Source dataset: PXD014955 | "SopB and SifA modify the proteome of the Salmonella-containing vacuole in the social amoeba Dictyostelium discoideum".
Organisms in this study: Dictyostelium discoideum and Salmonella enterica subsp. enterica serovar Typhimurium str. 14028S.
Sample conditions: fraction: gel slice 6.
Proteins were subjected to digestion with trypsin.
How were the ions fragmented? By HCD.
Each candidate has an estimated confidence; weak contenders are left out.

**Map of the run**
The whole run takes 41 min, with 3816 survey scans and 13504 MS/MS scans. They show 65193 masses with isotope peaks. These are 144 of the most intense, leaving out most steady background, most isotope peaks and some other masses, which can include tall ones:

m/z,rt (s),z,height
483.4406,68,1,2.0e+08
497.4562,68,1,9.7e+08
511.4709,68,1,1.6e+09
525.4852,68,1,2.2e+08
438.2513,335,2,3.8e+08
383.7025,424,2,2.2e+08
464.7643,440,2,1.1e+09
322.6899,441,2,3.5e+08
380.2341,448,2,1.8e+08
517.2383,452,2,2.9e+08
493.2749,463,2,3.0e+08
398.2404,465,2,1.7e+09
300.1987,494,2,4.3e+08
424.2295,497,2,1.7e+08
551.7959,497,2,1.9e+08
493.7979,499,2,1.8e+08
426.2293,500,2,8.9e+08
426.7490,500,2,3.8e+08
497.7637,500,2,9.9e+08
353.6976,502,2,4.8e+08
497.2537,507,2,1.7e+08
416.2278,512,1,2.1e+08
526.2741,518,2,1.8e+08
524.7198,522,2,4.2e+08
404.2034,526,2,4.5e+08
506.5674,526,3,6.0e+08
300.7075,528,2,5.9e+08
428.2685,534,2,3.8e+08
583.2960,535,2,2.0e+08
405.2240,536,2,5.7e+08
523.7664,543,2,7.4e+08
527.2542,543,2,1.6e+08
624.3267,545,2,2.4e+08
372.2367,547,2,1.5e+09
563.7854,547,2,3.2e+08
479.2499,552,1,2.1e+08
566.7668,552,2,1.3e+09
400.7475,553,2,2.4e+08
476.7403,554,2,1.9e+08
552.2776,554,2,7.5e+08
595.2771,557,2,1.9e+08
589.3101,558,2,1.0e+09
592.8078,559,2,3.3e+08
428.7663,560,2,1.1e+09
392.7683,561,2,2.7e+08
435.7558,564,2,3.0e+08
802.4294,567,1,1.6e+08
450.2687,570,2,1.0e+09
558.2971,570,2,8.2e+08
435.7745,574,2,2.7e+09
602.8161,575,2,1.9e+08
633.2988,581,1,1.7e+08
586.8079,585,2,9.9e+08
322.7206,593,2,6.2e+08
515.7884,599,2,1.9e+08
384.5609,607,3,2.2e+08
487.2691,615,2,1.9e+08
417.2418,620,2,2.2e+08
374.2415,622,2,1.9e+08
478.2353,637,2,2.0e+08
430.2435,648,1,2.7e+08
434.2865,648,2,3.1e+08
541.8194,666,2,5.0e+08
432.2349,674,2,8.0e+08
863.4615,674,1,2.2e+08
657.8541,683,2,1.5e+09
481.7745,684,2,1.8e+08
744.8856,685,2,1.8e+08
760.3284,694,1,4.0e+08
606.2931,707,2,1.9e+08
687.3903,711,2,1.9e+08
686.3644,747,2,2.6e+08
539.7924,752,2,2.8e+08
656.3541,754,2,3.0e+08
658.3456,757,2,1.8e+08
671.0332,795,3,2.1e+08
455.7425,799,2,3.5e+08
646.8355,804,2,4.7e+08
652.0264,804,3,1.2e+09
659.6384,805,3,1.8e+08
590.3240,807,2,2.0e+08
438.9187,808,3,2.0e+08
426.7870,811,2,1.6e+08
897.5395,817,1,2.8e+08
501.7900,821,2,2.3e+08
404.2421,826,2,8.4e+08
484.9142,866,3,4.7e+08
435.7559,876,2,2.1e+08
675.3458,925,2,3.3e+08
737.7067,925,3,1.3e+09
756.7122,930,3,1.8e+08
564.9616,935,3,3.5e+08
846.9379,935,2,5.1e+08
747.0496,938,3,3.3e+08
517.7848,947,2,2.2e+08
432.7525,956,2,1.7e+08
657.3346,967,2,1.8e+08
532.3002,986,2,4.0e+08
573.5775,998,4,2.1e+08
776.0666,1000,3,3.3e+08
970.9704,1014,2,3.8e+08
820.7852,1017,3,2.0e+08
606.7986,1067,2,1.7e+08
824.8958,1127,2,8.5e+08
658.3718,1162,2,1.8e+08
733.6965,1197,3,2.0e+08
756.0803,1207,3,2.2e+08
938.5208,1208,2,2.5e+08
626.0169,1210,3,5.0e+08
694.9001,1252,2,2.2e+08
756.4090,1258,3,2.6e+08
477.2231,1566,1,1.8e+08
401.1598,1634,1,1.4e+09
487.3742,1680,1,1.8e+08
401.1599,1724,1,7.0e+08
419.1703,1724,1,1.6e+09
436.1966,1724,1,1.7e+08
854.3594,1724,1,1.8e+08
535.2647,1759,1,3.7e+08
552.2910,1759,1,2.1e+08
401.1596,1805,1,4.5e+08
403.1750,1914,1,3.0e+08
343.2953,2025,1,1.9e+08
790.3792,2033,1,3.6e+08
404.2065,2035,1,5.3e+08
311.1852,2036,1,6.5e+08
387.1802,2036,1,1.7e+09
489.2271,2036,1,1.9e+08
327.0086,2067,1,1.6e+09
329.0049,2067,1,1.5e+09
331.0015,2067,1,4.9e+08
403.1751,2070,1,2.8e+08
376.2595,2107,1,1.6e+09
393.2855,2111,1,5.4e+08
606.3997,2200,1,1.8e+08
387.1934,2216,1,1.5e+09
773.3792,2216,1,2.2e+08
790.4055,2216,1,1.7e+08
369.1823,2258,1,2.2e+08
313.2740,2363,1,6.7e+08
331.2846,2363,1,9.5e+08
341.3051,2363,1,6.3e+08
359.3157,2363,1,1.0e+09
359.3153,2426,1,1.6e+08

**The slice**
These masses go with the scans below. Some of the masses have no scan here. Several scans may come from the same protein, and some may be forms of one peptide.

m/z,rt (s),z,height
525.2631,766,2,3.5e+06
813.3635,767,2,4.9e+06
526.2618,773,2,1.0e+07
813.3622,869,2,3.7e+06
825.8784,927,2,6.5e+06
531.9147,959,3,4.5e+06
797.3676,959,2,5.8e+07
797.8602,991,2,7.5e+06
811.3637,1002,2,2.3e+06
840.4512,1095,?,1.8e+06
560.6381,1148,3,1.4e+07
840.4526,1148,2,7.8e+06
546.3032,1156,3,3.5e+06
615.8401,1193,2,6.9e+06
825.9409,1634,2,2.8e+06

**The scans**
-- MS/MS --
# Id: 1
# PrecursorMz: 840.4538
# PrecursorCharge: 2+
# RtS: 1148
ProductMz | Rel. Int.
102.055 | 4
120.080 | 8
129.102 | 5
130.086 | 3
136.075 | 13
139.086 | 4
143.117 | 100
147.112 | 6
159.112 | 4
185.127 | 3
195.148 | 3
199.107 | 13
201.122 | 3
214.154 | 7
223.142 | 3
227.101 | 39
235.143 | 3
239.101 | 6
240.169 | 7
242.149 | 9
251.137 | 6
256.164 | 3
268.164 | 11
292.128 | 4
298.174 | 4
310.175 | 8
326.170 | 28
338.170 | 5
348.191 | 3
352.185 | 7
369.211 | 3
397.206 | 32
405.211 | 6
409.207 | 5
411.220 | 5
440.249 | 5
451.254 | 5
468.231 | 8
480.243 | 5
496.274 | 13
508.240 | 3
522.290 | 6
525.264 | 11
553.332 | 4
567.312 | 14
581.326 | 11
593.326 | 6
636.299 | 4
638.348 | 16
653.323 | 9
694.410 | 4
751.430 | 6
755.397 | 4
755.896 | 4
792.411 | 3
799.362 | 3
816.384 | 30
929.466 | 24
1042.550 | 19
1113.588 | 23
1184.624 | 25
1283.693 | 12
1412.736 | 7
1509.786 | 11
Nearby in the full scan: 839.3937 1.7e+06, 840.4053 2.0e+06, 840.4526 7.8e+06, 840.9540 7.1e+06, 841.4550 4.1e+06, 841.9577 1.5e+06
Putative peptide: (+57.02)-LPEVAALIYQNTYK
How sure: 0.90
Protein: Citrate synthase, mitochondrial (cs, Q553V1)
Matched peaks: 102.055: imm(E); 129.102: y1-H2O; 130.086: y1-NH3; 136.075: imm(Y); 143.117: a1; 147.112: y1; 185.127: int AL; 199.107: int PE-CO; 227.101: int PE; 240.169: a2; 242.149: int VAA; 256.164: int AAL; 268.164: b2; 292.128: int YQ; 310.175: y2; 326.170: int PEV; 369.211: a3; 397.206: b3; 405.211: int IYQ; 411.220: y3; 496.274: b4; 508.240: y4-NH3; 525.264: y4; 567.312: b5; 581.326: int PEVAAL; 636.299: y5-NH3; 638.348: b6; 653.323: y5; 751.430: b7; 755.397: y13++; 755.896: y13++ iso1; 799.362: y6-NH3; 816.384: y6; 929.466: y7; 1042.550: y8; 1113.588: y9; 1184.624: y10; 1283.693: y11; 1412.736: y12; 1509.786: y13

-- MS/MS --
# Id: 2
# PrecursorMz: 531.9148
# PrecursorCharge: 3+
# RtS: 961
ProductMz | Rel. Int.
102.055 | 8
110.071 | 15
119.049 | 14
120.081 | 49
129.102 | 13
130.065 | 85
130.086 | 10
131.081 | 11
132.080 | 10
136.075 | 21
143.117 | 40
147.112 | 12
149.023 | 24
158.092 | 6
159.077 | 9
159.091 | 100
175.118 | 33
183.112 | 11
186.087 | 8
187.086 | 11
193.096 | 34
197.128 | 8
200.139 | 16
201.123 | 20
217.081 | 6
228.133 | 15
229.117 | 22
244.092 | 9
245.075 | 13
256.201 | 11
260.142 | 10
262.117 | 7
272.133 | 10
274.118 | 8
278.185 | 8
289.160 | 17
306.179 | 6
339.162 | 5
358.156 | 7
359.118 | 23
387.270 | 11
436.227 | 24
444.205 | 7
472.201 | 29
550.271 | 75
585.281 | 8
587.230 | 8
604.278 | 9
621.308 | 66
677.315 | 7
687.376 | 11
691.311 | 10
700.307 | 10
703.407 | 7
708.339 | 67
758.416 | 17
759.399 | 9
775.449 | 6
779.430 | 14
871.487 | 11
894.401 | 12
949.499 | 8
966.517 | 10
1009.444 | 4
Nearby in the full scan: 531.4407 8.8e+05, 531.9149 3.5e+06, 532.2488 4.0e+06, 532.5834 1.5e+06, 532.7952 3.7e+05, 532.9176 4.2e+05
Putative peptide: IDENLDWSANFNR
How sure: 0.99
Protein: Citrate synthase, mitochondrial (cs, Q553V1)
Matched peaks: 102.055: imm(E); 120.081: imm(F); 131.081: int SA-CO; 158.092: y1-NH3; 159.077: int SA; 159.091: imm(W); 175.118: y1; 186.087: int AN; 200.139: int NL-CO; 201.123: a2; 217.081: int DE-CO; 228.133: int NL; 229.117: b2; 244.092: int EN; 245.075: int DE; 262.117: int NF; 272.133: y2-NH3; 274.118: int WS; 289.160: y2; 358.156: b3; 359.118: int DEN; 436.227: y3; 444.205: a4; 472.201: b4; 550.271: y4; 585.281: b5; 604.278: y5-NH3; 621.308: y5; 691.311: y6-NH3; 700.307: b6; 708.339: y6; 1009.444: y8

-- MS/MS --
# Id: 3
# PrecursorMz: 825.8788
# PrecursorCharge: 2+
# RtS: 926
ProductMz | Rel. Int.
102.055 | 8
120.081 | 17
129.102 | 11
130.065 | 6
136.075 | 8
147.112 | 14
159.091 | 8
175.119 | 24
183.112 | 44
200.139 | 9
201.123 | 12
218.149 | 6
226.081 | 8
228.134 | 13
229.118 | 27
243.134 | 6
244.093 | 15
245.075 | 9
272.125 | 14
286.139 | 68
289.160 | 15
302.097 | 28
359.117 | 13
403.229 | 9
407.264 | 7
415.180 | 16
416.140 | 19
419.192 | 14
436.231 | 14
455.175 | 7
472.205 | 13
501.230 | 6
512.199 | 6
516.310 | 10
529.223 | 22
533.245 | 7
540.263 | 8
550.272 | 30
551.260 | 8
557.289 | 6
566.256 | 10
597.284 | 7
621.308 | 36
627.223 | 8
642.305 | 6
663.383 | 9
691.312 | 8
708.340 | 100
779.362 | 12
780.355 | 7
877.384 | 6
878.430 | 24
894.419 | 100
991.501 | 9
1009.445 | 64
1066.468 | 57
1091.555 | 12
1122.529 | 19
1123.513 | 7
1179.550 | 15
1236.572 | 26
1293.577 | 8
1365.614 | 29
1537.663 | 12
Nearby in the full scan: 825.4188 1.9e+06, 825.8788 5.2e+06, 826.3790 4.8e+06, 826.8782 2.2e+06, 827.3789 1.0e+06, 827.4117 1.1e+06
Relative to scan 2, this peptide measures about 57.02 Da heavier. Shared peaks include that scan's y1, y2, y3, y4, y5, y6 and y8. Moved by the same mass: scan 2's b2 to 286.139, b3 to 415.180, b4 to 529.223, b5 to 642.305.
Putative peptide: ID(+57.02)ENLDWSANFNR
How sure: 0.60
Lower-ranked matches: (+57.02)-IDENLDWSANFNR (prob. 0.10)
Too few site-determining ions to place the modification firmly.
Protein: Citrate synthase, mitochondrial (cs, Q553V1), if the peptide is right
Matched peaks (best match): 102.055: imm(E); 120.081: imm(F); 159.091: imm(W); 175.119: y1; 200.139: int NL-CO; 201.123: int LD-CO; 226.081: int EN-H2O; 228.134: int NL; 229.118: int LD; 244.093: int EN; 286.139: b2; 289.160: y2; 302.097: int D(+57.02)E; 415.180: b3; 416.140: int D(+57.02)EN; 436.231: y3; 472.205: int ENLD; 501.230: a4; 512.199: b4-NH3; 529.223: b4; 533.245: y4-NH3; 550.272: y4; 621.308: y5; 642.305: b5; 691.312: y6-NH3; 708.340: y6; 877.384: y7-NH3; 894.419: y7; 1009.445: y8; 1122.529: y9; 1236.572: y10; 1365.614: y11; 1537.663: y12

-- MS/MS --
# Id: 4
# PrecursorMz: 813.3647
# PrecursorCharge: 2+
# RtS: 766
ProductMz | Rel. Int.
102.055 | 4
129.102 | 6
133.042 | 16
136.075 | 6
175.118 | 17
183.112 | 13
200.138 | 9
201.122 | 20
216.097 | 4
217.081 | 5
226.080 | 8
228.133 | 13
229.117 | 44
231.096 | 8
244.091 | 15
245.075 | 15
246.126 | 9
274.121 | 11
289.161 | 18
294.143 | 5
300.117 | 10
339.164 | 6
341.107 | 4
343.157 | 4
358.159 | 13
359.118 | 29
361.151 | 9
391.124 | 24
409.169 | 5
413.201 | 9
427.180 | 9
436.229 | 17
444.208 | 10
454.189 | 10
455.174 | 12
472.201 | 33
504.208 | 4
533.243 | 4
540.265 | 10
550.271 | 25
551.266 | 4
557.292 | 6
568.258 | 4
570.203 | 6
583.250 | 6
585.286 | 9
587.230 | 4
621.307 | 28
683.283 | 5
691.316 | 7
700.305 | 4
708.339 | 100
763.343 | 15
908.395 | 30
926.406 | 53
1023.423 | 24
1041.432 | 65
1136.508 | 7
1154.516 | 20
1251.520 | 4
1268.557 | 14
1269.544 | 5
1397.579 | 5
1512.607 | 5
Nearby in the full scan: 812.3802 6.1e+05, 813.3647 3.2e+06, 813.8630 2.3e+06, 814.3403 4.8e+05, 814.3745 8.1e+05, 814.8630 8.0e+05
Relative to scan 2, the neutral mass is about 31.99 Da heavier. Recurring here: scan 2's b5, b6, y1, y2, y3, y4, y5 and y6. Moved by the same mass: that scan's y8 to 1041.432.
Putative peptide: IDENLDW(+31.99)SANFNR
How sure: 0.90
Protein: Citrate synthase, mitochondrial (cs, Q553V1)
Matched peaks: 102.055: imm(E); 175.118: y1; 200.138: int NL-CO; 201.122: a2; 216.097: int EN-CO; 217.081: int DE-CO; 226.080: int EN-H2O; 228.133: int NL; 229.117: b2; 244.091: int EN; 245.075: int DE; 289.161: y2; 341.107: int DEN-H2O; 343.157: int NLD; 358.159: b3; 359.118: int DEN; 436.229: y3; 444.208: a4; 454.189: b4-H2O; 455.174: b4-NH3; 472.201: b4; 533.243: y4-NH3; 550.271: y4; 557.292: a5; 568.258: b5-NH3; 585.286: b5; 621.307: y5; 683.283: b6-NH3; 691.316: y6-NH3; 700.305: b6; 708.339: y6; 908.395: y7-H2O; 926.406: y7; 1023.423: y8-H2O; 1041.432: y8; 1136.508: y9-H2O; 1154.516: y9; 1268.557: y10

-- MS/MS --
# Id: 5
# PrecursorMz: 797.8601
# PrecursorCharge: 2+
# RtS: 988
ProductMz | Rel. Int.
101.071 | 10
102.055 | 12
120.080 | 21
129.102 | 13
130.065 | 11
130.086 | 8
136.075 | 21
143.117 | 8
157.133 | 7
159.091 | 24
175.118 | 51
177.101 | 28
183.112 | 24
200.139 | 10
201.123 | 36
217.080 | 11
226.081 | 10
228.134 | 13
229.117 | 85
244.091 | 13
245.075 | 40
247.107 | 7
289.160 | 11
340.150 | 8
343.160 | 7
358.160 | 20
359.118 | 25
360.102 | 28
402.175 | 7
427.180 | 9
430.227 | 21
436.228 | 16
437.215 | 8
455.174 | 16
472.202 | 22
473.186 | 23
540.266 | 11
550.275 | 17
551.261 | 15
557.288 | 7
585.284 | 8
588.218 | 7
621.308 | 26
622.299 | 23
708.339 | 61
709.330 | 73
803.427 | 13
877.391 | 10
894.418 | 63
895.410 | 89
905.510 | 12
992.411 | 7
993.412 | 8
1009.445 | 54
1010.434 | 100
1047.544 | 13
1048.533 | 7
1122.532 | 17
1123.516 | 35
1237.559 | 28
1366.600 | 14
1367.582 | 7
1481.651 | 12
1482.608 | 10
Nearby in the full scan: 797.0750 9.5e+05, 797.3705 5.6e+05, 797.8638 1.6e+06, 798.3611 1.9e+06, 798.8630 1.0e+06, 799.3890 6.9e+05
Putative peptide: IDENLDWSAN(+0.98)FNR
How sure: 0.50
Lower-ranked matches: IDENLDWSANFN(+0.98)R (prob. 0.20); IDEN(+0.98)LDWSANFNR (prob. 0.10)
Too few site-determining ions to place the modification firmly.
Protein: Citrate synthase, mitochondrial (cs, Q553V1), if the peptide is right
Matched peaks (best match): 102.055: imm(E); 120.080: imm(F); 159.091: imm(W); 175.118: y1; 200.139: int NL-CO; 201.123: a2; 217.080: int DE-CO; 226.081: int EN-H2O; 228.134: int NL; 229.117: b2; 244.091: int EN; 245.075: int DE; 289.160: y2; 340.150: b3-H2O; 343.160: int NLD; 358.160: b3; 359.118: int DEN; 436.228: y3; 455.174: b4-NH3; 472.202: b4; 551.261: y4; 585.284: b5; 622.299: y5; 709.330: y6; 877.391: y7-H2O; 895.410: y7; 992.411: y8-H2O; 993.412: y8-NH3; 1010.434: y8; 1123.516: y9; 1237.559: y10; 1366.600: y11; 1481.651: y12

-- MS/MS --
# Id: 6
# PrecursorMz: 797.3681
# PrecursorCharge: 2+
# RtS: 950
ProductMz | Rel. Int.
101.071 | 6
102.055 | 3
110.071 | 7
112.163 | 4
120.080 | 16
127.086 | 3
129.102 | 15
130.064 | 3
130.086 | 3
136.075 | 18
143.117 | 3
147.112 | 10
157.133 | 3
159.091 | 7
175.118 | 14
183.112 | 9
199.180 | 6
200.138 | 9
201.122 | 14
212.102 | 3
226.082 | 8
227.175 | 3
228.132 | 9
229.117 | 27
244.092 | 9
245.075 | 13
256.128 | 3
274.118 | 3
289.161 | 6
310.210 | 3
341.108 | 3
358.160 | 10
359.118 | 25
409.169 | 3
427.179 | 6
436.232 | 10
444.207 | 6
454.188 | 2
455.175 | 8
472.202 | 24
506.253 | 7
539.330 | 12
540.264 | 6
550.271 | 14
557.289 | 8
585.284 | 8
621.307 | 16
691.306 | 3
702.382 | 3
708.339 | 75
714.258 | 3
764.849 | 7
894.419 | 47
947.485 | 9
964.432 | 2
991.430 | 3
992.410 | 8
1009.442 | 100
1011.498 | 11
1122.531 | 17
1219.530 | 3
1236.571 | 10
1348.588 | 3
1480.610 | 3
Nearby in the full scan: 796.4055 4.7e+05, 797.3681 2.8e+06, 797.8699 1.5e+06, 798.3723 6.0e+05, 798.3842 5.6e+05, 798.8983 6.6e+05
Same neutral mass as scan 2, in a different charge state and at about the same time. Shared peaks include scan 2's b5, y1, y2, y3, y4, y5, y6 and y8.
Putative peptide: IDENLDWSANFNR
How sure: 0.99
Protein: Citrate synthase, mitochondrial (cs, Q553V1)
Matched peaks: 102.055: imm(E); 120.080: imm(F); 159.091: imm(W); 175.118: y1; 200.138: int NL-CO; 201.122: a2; 226.082: int EN-H2O; 228.132: int NL; 229.117: b2; 244.092: int EN; 245.075: int DE; 274.118: int WS; 289.161: y2; 341.108: int DEN-H2O; 358.160: b3; 359.118: int DEN; 436.232: y3; 444.207: a4; 454.188: b4-H2O; 455.175: b4-NH3; 472.202: b4; 550.271: y4; 557.289: a5; 585.284: b5; 621.307: y5; 708.339: y6; 894.419: y7; 991.430: y8-H2O; 992.410: y8-NH3; 1009.442: y8; 1122.531: y9; 1236.571: y10; 1348.588: y11-NH3

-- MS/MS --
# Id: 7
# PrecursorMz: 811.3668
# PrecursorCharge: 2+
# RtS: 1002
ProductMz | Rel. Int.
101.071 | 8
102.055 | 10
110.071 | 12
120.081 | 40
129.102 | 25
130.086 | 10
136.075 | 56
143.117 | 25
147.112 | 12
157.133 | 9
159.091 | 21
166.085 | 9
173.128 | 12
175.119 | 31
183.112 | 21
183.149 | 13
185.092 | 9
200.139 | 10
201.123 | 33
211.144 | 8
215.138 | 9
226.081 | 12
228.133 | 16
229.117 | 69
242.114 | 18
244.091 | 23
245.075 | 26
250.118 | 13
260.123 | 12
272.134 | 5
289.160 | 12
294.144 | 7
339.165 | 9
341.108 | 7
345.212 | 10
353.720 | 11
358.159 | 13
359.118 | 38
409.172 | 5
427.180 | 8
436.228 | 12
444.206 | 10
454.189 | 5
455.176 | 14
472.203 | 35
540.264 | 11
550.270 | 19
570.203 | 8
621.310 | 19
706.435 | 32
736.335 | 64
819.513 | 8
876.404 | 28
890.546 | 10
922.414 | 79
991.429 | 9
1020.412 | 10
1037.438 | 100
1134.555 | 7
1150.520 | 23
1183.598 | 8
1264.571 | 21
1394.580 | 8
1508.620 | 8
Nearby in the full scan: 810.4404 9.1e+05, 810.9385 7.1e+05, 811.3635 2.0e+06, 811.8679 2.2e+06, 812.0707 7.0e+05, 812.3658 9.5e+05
Relative to scan 2, the neutral mass is about 28.00 Da heavier. Shared peaks include that scan's b2, b3, b4, y1, y2, y3, y4 and y5. Moved by the same mass: that scan's y6 to 736.335, y8 to 1037.438.
Putative peptide: IDENLDWS(+27.99)ANFNR
How sure: 0.90
Protein: Citrate synthase, mitochondrial (cs, Q553V1)
Matched peaks: 102.055: imm(E); 120.081: imm(F); 159.091: imm(W); 175.119: y1; 200.139: int NL-CO; 201.123: a2; 226.081: int EN-H2O; 228.133: int NL; 229.117: b2; 244.091: int EN; 245.075: int DE; 272.134: y2-NH3; 289.160: y2; 341.108: int DEN-H2O; 358.159: b3; 359.118: int DEN; 436.228: y3; 444.206: a4; 454.189: b4-H2O; 455.176: b4-NH3; 472.203: b4; 550.270: y4; 621.310: y5; 736.335: y6; 922.414: y7; 1020.412: y8-NH3; 1037.438: y8; 1150.520: y9; 1264.571: y10; 1508.620: y12

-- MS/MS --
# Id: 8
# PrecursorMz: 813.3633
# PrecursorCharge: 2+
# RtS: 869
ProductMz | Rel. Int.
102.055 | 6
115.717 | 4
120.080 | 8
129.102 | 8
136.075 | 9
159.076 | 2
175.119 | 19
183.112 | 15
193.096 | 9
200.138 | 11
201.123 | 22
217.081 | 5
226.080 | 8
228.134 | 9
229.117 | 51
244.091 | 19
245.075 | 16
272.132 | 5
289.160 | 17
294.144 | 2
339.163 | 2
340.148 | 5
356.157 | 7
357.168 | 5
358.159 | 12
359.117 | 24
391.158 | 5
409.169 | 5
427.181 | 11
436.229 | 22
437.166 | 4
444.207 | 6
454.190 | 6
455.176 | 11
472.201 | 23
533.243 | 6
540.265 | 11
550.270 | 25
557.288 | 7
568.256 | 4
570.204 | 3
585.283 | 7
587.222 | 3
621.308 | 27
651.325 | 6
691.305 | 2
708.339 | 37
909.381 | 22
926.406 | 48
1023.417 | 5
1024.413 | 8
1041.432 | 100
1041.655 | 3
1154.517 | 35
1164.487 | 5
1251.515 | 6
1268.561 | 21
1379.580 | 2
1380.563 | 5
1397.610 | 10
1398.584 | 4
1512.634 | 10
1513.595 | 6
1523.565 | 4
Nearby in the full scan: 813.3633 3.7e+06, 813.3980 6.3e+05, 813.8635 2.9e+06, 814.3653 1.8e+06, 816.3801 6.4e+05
The same precursor as scan 4, but 2 min later. The peaks in common include that scan's y3, y4, y5, y6, y7, y8, y9 and y10.
Putative peptide: IDENLDW(+31.99)SANFNR
How sure: 0.90
Protein: Citrate synthase, mitochondrial (cs, Q553V1)
Matched peaks: 102.055: imm(E); 120.080: imm(F); 159.076: int SA; 175.119: y1; 200.138: int NL-CO; 201.123: a2; 217.081: int DE-CO; 226.080: int EN-H2O; 228.134: int NL; 229.117: b2; 244.091: int EN; 245.075: int DE; 272.132: y2-NH3; 289.160: y2; 340.148: b3-H2O; 358.159: b3; 359.117: int DEN; 436.229: y3; 444.207: a4; 454.190: b4-H2O; 455.176: b4-NH3; 472.201: b4; 533.243: y4-NH3; 550.270: y4; 557.288: a5; 568.256: b5-NH3; 585.283: b5; 621.308: y5; 691.305: y6-NH3; 708.339: y6; 909.381: y7-NH3; 926.406: y7; 1023.417: y8-H2O; 1024.413: y8-NH3; 1041.432: y8; 1154.517: y9; 1268.561: y10; 1379.580: y11-H2O; 1380.563: y11-NH3; 1397.610: y11; 1512.634: y12

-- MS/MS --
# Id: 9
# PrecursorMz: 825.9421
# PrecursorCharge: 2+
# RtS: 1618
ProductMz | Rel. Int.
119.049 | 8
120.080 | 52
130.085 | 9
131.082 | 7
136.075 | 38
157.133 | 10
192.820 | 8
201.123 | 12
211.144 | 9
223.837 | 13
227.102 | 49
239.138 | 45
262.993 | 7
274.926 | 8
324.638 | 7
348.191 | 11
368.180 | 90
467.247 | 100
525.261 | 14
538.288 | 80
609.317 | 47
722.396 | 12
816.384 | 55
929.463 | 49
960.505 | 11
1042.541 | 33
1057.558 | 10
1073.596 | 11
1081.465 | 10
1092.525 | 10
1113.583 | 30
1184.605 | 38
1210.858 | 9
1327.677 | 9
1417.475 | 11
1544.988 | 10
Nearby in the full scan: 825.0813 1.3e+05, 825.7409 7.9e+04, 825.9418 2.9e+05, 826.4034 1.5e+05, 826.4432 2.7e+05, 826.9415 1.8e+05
Relative to scan 1, this peptide measures about 29.02 Da lighter. Shared peaks include scan 1's y4, y6, y7, y8, y9 and y10. Shifted by that mass: scan 1's b2 to 239.138, b3 to 368.180, b4 to 467.247, b5 to 538.288, b6 to 609.317.
Putative peptide: (+27.99)-LPEVAALIYQNTYK
How sure: 0.90
Protein: Citrate synthase, mitochondrial (cs, Q553V1)
Matched peaks: 130.085: y1-NH3; 136.075: imm(Y); 211.144: a2; 227.102: int PE; 239.138: b2; 368.180: b3; 467.247: b4; 525.261: y4; 538.288: b5; 609.317: b6; 722.396: b7; 816.384: y6; 929.463: y7; 1042.541: y8; 1113.583: y9; 1184.605: y10

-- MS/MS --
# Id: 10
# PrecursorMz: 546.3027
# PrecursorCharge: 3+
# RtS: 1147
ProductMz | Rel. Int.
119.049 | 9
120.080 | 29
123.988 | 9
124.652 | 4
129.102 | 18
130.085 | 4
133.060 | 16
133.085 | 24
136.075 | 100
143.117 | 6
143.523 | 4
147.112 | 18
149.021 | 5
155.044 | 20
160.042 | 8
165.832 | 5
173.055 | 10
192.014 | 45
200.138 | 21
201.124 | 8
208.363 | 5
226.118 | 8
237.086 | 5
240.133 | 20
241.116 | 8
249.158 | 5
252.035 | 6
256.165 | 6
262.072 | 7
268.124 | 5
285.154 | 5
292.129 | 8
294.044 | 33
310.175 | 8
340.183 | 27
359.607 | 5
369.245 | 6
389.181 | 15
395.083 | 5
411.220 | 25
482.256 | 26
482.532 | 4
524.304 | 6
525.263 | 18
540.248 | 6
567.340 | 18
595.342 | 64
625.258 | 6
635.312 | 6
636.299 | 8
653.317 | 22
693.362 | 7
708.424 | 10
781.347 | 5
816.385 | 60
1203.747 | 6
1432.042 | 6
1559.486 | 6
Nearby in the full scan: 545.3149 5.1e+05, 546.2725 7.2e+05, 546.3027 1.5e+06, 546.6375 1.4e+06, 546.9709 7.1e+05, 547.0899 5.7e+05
Putative peptide: LPE(+14.02)VAALIYQNTYK
How sure: 0.50
Protein: Citrate synthase, mitochondrial (cs, Q553V1), if the peptide is right
Matched peaks: 129.102: y1-H2O; 130.085: y1-NH3; 136.075: imm(Y); 147.112: y1; 241.116: int PE(+14.02); 256.165: int AAL; 292.129: int YQ; 310.175: y2; 340.183: int PE(+14.02)V; 369.245: int AALI; 411.220: y3; 482.256: int PE(+14.02)VAA; 524.304: b5; 525.263: y4; 595.342: b6; 635.312: y5-H2O; 636.299: y5-NH3; 653.317: y5; 708.424: b7; 816.385: y6

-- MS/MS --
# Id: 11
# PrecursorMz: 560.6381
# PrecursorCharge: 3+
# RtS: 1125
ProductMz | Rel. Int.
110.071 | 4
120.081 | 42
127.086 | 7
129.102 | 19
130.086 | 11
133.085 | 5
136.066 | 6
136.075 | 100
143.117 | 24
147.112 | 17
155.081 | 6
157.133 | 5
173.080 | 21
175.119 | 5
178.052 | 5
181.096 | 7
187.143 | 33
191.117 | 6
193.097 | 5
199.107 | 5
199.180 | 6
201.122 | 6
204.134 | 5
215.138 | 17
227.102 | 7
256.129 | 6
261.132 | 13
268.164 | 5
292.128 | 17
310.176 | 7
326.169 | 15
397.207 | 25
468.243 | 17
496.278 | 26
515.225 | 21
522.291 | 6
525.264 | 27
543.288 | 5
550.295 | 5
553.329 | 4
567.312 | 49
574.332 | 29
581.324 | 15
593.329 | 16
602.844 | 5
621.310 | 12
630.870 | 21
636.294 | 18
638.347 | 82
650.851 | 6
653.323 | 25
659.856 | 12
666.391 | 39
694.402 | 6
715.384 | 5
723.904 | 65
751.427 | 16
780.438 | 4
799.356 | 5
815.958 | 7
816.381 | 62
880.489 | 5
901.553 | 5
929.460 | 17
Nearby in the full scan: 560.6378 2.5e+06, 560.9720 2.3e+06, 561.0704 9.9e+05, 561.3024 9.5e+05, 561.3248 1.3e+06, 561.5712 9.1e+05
Same neutral mass as scan 1, at another charge and at about the same time. Shared peaks include that scan's b6, b7, y1, y2, y4, y5, y6 and y7.
Putative peptide: (+57.02)-LPEVAALIYQNTYK
How sure: 0.75
Protein: Citrate synthase, mitochondrial (cs, Q553V1), if the peptide is right
Matched peaks: 129.102: y1-H2O; 130.086: y1-NH3; 136.075: imm(Y); 143.117: a1; 147.112: y1; 199.107: int PE-CO; 227.102: int PE; 268.164: b2; 292.128: int YQ; 310.176: y2; 326.169: int PEV; 397.207: b3; 468.243: int PEVAA; 496.278: b4; 525.264: y4; 567.312: b5; 581.324: int PEVAAL; 636.294: y5-NH3; 638.347: b6; 653.323: y5; 751.427: b7; 799.356: y6-NH3; 816.381: y6; 929.460: y7

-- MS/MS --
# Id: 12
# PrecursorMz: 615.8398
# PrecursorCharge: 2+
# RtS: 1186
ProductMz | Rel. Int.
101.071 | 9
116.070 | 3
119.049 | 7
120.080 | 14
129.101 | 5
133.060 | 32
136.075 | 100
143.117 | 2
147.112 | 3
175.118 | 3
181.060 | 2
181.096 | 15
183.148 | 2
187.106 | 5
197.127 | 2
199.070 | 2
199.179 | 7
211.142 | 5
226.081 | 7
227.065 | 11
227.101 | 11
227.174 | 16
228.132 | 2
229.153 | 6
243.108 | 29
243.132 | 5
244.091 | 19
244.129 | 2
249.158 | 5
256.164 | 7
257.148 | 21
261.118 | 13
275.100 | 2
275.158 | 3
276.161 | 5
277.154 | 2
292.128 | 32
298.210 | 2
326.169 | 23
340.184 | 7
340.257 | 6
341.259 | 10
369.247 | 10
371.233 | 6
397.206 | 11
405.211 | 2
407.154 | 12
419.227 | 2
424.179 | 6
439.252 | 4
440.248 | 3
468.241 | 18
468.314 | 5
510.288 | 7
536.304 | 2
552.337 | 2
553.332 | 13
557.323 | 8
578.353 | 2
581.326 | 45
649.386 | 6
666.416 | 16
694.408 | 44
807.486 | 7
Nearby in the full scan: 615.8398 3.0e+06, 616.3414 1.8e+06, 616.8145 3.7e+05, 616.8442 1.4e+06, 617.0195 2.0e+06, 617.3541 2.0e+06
Putative peptide: LPEVAALIYQN
How sure: 0.99
Protein: Citrate synthase, mitochondrial (cs, Q553V1)
Matched peaks: 101.071: imm(Q); 133.060: y1; 136.075: imm(Y); 183.148: a2; 199.179: int LI-CO; 211.142: b2; 227.101: int PE; 227.174: int LI; 243.108: y2-H2O; 244.091: y2-NH3; 249.158: int IY-CO; 256.164: int AAL; 261.118: y2; 277.154: int IY; 292.128: int YQ; 298.210: int ALI; 326.169: int PEV; 340.184: b3; 369.247: int AALI; 397.206: int PEVA; 405.211: int IYQ; 407.154: y3-NH3; 424.179: y3; 439.252: b4; 468.241: int PEVAA; 510.288: b5; 553.332: a6; 581.326: b6; 666.416: a7; 694.408: b7; 807.486: b8

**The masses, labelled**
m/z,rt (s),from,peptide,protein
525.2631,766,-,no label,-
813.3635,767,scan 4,IDENLDW(+31.99)SANFNR,cs
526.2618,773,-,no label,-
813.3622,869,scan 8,IDENLDW(+31.99)SANFNR,cs
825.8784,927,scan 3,ID(+57.02)ENLDWSANFNR (uncertain),"cs, if the peptide is right"
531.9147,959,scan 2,IDENLDWSANFNR,cs
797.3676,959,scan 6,IDENLDWSANFNR,cs
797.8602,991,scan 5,IDENLDWSAN(+0.98)FNR (only a guess),"cs, if the peptide is right"
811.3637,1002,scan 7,IDENLDWS(+27.99)ANFNR,cs
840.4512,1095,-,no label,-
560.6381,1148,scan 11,(+57.02)-LPEVAALIYQNTYK (uncertain),"cs, if the peptide is right"
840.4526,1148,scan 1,(+57.02)-LPEVAALIYQNTYK,cs
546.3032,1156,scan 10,LPE(+14.02)VAALIYQNTYK (only a guess),"cs, if the peptide is right"
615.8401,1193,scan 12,LPEVAALIYQN,cs
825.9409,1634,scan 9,(+27.99)-LPEVAALIYQNTYK,cs

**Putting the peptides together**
- Scans 1, 2, 4, 6, 7, 8, 9 and 12: 3 peptides of Citrate synthase, mitochondrial (cs, Q553V1). These scans cover residues 200-213 and 221-233 of its 460 residues. Scans 3, 5, 10 and 11 may belong here too.